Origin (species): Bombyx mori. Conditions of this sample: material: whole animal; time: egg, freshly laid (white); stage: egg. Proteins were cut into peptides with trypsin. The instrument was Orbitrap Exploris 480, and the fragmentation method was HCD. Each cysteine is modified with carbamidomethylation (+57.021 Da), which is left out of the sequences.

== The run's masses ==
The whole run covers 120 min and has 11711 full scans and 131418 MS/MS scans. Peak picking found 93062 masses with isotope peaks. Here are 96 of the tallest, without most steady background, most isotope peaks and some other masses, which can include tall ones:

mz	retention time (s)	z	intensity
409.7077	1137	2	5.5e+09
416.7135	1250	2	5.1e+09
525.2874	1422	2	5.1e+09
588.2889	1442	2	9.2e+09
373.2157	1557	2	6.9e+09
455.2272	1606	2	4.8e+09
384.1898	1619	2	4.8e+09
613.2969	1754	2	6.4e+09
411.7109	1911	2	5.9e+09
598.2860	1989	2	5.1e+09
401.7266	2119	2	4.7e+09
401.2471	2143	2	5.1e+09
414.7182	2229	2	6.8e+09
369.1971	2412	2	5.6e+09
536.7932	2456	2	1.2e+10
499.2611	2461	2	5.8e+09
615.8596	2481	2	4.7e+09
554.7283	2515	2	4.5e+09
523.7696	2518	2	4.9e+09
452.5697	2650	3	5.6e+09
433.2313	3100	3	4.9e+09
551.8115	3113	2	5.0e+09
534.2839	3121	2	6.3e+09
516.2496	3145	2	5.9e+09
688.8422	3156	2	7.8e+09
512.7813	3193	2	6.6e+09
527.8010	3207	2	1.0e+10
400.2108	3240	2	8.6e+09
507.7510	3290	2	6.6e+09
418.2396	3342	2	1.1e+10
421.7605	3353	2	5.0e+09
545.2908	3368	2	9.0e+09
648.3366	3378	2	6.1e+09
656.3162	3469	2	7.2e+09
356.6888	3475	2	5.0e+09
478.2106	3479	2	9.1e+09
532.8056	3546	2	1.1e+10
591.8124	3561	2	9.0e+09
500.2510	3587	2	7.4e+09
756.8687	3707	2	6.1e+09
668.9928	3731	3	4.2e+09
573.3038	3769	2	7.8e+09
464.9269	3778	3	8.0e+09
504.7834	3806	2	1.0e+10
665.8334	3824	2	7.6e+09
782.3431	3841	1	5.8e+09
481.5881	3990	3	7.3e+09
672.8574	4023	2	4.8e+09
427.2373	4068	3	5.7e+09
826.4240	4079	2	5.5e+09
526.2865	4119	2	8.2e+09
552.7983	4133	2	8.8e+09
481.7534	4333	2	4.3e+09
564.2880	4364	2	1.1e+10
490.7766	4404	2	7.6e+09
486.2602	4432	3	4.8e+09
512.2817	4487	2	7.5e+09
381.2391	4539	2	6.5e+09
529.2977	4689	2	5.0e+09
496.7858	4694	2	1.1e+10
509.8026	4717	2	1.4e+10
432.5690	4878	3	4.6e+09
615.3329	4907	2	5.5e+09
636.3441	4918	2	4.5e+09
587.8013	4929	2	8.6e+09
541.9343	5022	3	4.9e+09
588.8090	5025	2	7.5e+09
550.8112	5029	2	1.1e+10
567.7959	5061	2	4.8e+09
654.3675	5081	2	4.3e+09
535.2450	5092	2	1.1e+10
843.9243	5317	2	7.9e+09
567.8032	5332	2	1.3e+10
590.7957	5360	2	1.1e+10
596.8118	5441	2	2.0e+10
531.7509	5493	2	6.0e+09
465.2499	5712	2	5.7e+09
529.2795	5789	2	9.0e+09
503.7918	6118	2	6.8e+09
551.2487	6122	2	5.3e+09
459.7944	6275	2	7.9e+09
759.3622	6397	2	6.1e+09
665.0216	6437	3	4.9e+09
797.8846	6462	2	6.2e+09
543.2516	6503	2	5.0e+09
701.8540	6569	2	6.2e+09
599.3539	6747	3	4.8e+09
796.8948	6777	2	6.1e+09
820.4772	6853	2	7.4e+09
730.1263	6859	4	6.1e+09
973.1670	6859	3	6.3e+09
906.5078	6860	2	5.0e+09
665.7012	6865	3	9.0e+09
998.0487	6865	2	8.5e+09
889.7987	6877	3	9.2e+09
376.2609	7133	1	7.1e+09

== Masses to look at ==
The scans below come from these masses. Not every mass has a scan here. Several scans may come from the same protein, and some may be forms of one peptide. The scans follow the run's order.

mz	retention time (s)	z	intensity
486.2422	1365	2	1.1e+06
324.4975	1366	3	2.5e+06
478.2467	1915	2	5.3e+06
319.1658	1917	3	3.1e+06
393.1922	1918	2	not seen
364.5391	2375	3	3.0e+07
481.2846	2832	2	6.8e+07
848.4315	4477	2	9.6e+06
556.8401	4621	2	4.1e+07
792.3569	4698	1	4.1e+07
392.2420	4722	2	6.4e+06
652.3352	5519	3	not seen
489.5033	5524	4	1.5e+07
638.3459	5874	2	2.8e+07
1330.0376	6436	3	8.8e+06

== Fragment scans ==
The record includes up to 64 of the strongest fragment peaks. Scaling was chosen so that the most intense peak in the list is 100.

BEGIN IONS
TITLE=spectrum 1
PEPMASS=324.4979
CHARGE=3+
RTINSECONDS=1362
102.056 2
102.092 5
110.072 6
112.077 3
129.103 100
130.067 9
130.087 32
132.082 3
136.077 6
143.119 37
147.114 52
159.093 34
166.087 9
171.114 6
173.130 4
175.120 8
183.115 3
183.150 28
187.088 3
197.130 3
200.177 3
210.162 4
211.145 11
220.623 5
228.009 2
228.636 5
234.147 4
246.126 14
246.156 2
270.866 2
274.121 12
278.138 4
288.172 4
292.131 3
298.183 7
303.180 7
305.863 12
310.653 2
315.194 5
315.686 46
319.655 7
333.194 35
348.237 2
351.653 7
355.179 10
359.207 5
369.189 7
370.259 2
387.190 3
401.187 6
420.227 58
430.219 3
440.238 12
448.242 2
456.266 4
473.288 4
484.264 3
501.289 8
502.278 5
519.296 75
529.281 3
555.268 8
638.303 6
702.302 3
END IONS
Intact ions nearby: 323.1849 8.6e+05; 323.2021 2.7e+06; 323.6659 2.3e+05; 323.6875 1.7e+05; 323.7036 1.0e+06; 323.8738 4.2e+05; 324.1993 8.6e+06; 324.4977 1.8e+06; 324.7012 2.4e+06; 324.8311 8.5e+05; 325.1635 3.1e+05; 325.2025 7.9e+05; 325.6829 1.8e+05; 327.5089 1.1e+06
Candidate sequences:
1. GLVM[Oxidation]DHGAR [0.90]
Annotated peaks: 143.119 = a2; 440.238 = y4; 555.268 = y5; 175.120 = y1; 351.653 = y6 2+; 319.655 = y6-CH4SO 2+; 303.180 = y3; 369.189 = y7-CH4SO 2+; 110.072 = imm(H); 638.303 = y6-CH4SO; 171.114 = b2; 401.187 = y7 2+; 220.623 = y4 2+; 278.138 = y5 2+; 702.302 = y6; 246.156 = y2

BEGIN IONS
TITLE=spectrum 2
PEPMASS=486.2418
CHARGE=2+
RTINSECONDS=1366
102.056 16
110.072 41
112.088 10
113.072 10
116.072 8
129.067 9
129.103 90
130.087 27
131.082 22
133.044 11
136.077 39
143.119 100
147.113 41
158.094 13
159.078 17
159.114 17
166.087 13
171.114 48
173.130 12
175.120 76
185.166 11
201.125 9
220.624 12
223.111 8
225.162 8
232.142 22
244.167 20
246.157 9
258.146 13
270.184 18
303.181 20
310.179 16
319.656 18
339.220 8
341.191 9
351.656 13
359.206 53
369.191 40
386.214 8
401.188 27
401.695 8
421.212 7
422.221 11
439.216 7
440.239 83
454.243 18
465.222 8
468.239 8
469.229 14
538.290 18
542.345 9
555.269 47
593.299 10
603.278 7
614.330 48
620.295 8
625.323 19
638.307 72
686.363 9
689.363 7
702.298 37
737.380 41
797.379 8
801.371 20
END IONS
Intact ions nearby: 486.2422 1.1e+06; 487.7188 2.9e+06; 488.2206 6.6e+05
Same neutral mass as scan 1, in a different charge state and at about the same time. Recurring here: scan 1's y2, y3, y4, y4 2+, y5, y6, y6 2+ and y7 2+.
Candidate sequences:
1. GLVM[Oxidation]DHGAR [0.99]
Annotated peaks: 143.119 = a2; 440.239 = y4; 175.120 = y1; 638.307 = y6-CH4SO; 171.114 = b2; 555.269 = y5; 110.072 = imm(H); 369.191 = y7-CH4SO 2+; 702.298 = y6; 401.188 = y7 2+; 303.181 = y3; 801.371 = y7; 454.243 = precursor-CH4SO 2+; 319.656 = y6-CH4SO 2+; 270.184 = b3; 351.656 = y6 2+; 158.094 = y1-NH3; 220.624 = y4 2+; 112.088 = imm(R-NH3); 246.157 = y2; 797.379 = b8

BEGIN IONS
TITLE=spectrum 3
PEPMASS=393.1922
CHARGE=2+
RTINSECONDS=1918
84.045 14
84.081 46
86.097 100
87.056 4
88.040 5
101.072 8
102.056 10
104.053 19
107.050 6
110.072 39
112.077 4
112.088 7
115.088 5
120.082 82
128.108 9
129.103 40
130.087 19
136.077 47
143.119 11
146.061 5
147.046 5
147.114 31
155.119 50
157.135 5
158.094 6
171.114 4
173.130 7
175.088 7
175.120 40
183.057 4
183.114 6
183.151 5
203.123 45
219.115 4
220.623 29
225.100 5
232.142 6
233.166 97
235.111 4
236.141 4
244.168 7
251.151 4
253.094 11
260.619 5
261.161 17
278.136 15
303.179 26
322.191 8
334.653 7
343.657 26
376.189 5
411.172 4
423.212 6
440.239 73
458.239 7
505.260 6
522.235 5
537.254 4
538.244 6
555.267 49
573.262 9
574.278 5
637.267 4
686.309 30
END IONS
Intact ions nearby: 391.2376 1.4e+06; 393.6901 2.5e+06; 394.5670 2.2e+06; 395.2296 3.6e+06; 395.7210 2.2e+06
Compared with scan 2, this peptide measures about 186.10 Da lighter. Shared peaks include scan 2's y1, y3, y4, y4 2+ and y5.
Candidate sequences:
1. VMDHGAR [0.99]
Annotated peaks: 440.239 = y4; 555.267 = y5; 203.123 = a2; 175.120 = y1; 110.072 = imm(H); 686.309 = y6; 220.623 = y4 2+; 343.657 = y6 2+; 303.179 = y3; 104.053 = imm(M); 278.136 = y5 2+; 334.653 = y6-H2O 2+; 112.088 = imm(R-NH3); 158.094 = y1-NH3; 538.244 = y5-NH3; 423.212 = y4-NH3; 88.040 = imm(D); 537.254 = y5-H2O

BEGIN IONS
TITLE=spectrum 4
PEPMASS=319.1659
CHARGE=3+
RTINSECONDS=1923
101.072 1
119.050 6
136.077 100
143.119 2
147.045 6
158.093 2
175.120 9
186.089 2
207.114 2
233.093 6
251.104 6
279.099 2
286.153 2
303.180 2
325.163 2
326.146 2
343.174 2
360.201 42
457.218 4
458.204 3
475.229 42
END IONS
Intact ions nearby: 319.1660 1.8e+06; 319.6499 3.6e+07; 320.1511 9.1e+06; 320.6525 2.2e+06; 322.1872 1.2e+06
Candidate sequences:
1. GLVMDHGAR [0.90]
Annotated peaks: 175.120 = y1; 286.153 = y3-NH3; 143.119 = a2; 303.180 = y3; 158.093 = y1-NH3

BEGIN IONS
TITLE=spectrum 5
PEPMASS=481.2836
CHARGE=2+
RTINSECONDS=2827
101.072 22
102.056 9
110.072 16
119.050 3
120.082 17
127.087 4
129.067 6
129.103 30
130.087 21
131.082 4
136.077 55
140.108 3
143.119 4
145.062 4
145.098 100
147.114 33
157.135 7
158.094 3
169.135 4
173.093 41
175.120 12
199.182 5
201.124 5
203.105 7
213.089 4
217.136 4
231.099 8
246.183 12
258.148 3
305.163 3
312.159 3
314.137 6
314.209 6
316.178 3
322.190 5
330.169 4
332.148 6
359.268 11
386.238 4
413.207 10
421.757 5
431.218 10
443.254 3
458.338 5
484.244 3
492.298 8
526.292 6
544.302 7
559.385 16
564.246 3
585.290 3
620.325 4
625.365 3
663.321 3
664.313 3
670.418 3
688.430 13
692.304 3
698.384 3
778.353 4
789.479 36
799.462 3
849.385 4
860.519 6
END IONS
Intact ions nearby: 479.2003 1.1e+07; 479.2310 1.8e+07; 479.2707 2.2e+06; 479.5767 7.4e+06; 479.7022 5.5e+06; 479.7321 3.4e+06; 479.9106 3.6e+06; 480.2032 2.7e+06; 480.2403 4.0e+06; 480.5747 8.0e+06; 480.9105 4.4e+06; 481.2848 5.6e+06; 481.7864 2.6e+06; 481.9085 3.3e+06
Candidate sequences:
1. TATETVLVK [0.99]
Annotated peaks: 145.098 = a2; 173.093 = b2; 789.479 = y7; 147.114 = y1; 129.103 = y1-H2O; 130.087 = y1-NH3; 559.385 = y5; 688.430 = y6; 246.183 = y2; 359.268 = y3; 431.218 = int. TETV; 102.056 = imm(E); 231.099 = int. TE; 203.105 = int. TE-CO; 332.148 = int. TET; 314.137 = int. TET-H2O; 860.519 = y8; 314.209 = int. TVL; 201.124 = int. TV; 421.757 = y8-H2O 2+; 458.338 = y4; 213.089 = int. TE-H2O; 330.169 = int. ETV; 386.238 = y7-H2O 2+; 443.254 = int. ETVL; 670.418 = y6-H2O; 698.384 = b7-H2O; 312.159 = int. ETV-H2O; 585.290 = b6-H2O

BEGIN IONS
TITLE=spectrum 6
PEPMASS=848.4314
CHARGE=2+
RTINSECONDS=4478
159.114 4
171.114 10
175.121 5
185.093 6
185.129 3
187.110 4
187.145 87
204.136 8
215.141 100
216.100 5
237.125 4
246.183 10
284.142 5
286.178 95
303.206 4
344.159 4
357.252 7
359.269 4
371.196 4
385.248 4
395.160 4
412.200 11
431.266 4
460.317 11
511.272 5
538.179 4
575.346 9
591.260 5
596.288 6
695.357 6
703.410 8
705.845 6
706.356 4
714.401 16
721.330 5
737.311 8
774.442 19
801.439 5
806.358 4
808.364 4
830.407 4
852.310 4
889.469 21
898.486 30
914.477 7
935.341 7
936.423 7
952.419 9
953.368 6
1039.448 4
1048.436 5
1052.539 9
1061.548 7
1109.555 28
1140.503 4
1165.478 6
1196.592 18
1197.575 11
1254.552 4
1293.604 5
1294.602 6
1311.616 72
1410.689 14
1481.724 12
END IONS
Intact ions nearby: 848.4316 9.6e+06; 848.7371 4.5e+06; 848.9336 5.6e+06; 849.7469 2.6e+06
Candidate sequences:
1. TLAVN[Deamidated]SGYDAQDTIVK [0.99]
Annotated peaks: 215.141 = b2; 286.178 = b3; 187.145 = a2; 1311.616 = y12; 1109.555 = y10; 889.469 = y8; 774.442 = y7; 1196.592 = y11; 1410.689 = y13; 1481.724 = y14; 460.317 = y4; 246.183 = y2; 171.114 = int. AV; 575.346 = y5; 1052.539 = y9; 703.410 = y6; 357.252 = a4; 1294.602 = y12-H2O isotope; 705.845 = y13 2+; 1293.604 = y12-H2O; 359.269 = y3; 385.248 = b4; 185.129 = int. LA

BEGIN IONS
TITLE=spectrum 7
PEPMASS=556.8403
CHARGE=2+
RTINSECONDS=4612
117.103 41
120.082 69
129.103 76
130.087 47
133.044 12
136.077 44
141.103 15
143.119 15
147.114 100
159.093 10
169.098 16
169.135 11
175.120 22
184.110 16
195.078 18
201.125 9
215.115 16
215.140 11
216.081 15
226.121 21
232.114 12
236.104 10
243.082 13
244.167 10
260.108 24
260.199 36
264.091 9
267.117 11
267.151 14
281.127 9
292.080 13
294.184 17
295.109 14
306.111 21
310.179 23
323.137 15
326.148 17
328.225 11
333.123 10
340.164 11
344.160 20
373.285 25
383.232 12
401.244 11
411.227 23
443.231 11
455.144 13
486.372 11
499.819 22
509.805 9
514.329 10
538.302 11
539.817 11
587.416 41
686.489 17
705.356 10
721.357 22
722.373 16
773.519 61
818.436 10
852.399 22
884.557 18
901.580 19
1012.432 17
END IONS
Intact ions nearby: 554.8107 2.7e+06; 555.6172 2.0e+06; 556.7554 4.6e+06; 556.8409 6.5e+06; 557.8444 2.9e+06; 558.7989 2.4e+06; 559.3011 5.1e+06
Candidate sequences:
1. NPQSVTILIK [0.99]
Annotated peaks: 147.114 = y1; 129.103 = y1-H2O; 773.519 = y7; 130.087 = y1-NH3; 587.416 = y5; 260.199 = y2; 373.285 = y3; 499.819 = y9 2+; 901.580 = y8; 884.557 = y8-NH3; 195.078 = b2-NH3; 686.489 = y6; 184.110 = a2; 323.137 = b3-NH3; 486.372 = y4; 340.164 = b3; 328.225 = int. TIL; 401.244 = int. SVTI
Likely also present: VCMYFTYK (2+, m/z 556.25): 260.108 = b2; 310.179 = y2; 411.227 = y3; 721.357 = y5; 852.399 = y6; 1012.432 = y7

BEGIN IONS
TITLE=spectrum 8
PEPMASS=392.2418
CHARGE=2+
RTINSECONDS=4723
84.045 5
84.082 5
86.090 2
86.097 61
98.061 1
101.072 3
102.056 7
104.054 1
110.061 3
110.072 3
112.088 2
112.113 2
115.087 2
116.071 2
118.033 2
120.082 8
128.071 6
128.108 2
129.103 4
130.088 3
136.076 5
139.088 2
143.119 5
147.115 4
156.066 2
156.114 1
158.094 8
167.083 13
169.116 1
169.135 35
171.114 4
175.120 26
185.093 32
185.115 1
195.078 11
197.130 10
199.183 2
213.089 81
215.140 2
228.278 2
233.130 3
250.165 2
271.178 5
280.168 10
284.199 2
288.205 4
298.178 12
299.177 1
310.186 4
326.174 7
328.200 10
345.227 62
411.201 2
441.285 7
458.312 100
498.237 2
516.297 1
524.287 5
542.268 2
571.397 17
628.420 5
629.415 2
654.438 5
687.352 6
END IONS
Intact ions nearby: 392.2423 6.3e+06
Candidate sequences:
1. [Delta:H(2)C(2)]-EGIIGLR [0.90]
Annotated peaks: 458.312 = y4; 213.089 = b2; 345.227 = y3; 86.097 = imm(L/I); 185.093 = a2; 175.120 = y1; 571.397 = y5; 298.178 = a3; 195.078 = b2-H2O; 328.200 = y3-NH3; 158.094 = y1-NH3; 441.285 = y4-NH3; 326.174 = b3; 102.056 = imm(E); 128.071 = a1; 84.045 = imm(E-H2O); 271.178 = y2-NH3; 143.119 = int. GI-CO; 628.420 = y6; 171.114 = int. GI; 288.205 = y2; 284.199 = int. GII; 156.066 = b1; 112.088 = imm(R-NH3)

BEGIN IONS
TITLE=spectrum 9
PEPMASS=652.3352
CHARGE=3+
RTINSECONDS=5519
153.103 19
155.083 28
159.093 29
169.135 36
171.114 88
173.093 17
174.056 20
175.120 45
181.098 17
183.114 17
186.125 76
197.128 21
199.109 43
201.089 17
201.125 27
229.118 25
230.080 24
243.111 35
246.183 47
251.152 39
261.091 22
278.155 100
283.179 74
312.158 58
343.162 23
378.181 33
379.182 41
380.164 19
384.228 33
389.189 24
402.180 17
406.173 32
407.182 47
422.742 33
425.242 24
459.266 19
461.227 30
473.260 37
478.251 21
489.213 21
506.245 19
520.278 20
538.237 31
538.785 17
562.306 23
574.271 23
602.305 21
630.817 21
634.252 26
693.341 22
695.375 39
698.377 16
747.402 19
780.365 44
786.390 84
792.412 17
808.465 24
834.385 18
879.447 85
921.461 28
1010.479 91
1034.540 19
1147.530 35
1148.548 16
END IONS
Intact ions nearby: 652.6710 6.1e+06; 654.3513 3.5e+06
Candidate sequences:
1. TPGKPVDLHMVEIMEMK [0.99]
Annotated peaks: 278.155 = y2; 1010.479 = y8; 171.114 = a2; 879.447 = y7; 786.390 = y13 2+; 283.179 = int. PGK; 312.158 = int. PVD; 780.365 = y6; 199.109 = b2; 695.375 = b7; 473.260 = b9 2+; 1147.530 = y9; 384.228 = b4; 538.237 = y4; 425.242 = int. PVDL; 389.189 = y3-H2O; 808.465 = b8; 574.271 = y9 2+; 562.306 = int. PVDLH; 693.341 = int. PVDLHM; 630.817 = y10 2+; 181.098 = b2-H2O; 538.785 = b10 2+

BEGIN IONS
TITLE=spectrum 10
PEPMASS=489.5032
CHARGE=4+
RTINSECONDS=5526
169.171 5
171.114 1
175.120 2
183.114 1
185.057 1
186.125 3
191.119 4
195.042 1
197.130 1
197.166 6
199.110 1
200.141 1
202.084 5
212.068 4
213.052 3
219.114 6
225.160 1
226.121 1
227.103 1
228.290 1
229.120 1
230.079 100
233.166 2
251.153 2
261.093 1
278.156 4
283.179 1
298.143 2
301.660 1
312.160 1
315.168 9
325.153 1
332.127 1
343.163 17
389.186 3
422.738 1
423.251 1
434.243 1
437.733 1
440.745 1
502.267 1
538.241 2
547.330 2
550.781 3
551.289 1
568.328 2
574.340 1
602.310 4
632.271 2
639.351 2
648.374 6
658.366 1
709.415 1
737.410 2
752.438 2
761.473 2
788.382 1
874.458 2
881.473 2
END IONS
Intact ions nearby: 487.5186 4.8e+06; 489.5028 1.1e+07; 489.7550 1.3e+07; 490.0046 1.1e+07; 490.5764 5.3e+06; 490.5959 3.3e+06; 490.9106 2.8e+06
The same neutral mass as scan 9, in a different charge state and at about the same time. The peaks in common include scan 9's b2, y2 and y4.
Candidate sequences:
1. TPGKPVDLHMVEIMEMK [0.60]
Annotated peaks: 278.156 = y2; 389.186 = y3-H2O; 538.241 = y4; 199.110 = b2; 171.114 = a2

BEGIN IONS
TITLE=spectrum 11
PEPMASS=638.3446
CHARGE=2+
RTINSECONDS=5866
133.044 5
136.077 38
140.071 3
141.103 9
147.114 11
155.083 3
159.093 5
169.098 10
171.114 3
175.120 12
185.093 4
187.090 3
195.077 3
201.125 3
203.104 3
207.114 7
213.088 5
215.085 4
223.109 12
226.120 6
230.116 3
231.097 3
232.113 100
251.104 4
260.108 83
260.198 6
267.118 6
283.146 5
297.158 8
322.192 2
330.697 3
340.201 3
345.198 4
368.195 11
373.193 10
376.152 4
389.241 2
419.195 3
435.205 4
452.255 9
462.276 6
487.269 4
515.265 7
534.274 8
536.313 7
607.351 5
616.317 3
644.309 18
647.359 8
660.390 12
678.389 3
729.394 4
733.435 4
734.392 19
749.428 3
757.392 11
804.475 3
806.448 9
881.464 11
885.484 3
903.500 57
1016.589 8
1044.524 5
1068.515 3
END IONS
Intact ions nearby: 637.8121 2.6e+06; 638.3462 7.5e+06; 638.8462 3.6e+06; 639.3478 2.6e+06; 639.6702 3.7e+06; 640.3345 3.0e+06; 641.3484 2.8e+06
Candidate sequences:
1. CVIPGAAAFEIK [0.99]
Annotated peaks: 232.113 = a2; 260.108 = b2; 903.500 = y9; 368.195 = int. PGAAA; 147.114 = y1; 373.193 = b3; 452.255 = y9 2+; 806.448 = y8; 297.158 = int. PGAA; 1016.589 = y10; 536.313 = y4; 515.265 = int. PGAAAF; 260.198 = y2; 226.120 = int. PGA; 607.351 = y5; 133.044 = a1; 345.198 = a3; 678.389 = y6; 155.083 = int. PG; 330.697 = y6-H2O 2+; 749.428 = y7; 885.484 = y9-H2O; 419.195 = int. AAFE; 389.241 = y3

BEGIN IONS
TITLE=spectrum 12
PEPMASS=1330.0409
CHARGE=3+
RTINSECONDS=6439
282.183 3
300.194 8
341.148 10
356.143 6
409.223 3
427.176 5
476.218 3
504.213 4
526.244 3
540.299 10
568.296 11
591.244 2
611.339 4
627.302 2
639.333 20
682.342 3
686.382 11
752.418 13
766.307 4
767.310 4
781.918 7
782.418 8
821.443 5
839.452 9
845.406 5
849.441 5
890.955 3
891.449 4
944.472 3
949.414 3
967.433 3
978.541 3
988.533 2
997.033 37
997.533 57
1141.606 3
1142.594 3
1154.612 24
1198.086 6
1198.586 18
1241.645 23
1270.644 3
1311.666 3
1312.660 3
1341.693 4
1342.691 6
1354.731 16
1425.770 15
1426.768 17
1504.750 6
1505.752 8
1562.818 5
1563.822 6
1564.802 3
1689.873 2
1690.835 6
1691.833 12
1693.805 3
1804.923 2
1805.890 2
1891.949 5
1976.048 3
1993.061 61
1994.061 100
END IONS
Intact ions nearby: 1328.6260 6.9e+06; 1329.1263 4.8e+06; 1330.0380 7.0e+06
Candidate sequences: no confident match

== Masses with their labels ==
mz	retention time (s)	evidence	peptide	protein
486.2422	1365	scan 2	GLVM[Oxidation]DHGAR	Chaperonin subunit 6a zeta (Q2F6C3)
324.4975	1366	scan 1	GLVM[Oxidation]DHGAR	Chaperonin subunit 6a zeta (Q2F6C3)
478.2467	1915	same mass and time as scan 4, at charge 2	GLVMDHGAR	Chaperonin subunit 6a zeta (Q2F6C3)
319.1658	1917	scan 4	GLVMDHGAR	Chaperonin subunit 6a zeta (Q2F6C3)
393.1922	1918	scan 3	VMDHGAR	Chaperonin subunit 6a zeta (Q2F6C3)
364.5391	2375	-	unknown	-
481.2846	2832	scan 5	TATETVLVK	Chaperonin subunit 6a zeta (Q2F6C3)
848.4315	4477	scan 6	TLAVN[Deamidated]SGYDAQDTIVK	Chaperonin subunit 6a zeta (Q2F6C3)
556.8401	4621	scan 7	NPQSVTILIK	Chaperonin subunit 6a zeta (Q2F6C3)
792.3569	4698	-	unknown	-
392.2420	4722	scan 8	[Delta:H(2)C(2)]-EGIIGLR	Chaperonin subunit 6a zeta (Q2F6C3)
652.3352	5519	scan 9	TPGKPVDLHMVEIMEMK	Chaperonin subunit 6a zeta (Q2F6C3)
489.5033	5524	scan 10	TPGKPVDLHMVEIMEMK (uncertain)	Chaperonin subunit 6a zeta (Q2F6C3), if the peptide is right
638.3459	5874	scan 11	CVIPGAAAFEIK	Chaperonin subunit 6a zeta (Q2F6C3)
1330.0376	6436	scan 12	unknown	-

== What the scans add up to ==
- Scans 1, 2, 3, 4, 5, 6, 7, 8, 9 and 11: 8 peptides of Chaperonin subunit 6a zeta (692796, Q2F6C3). These scans cover residues 181-197, 200-217, 308-314, 368-377, 406-417 and 450-465 of its 531 residues. Scan 10 may belong here too.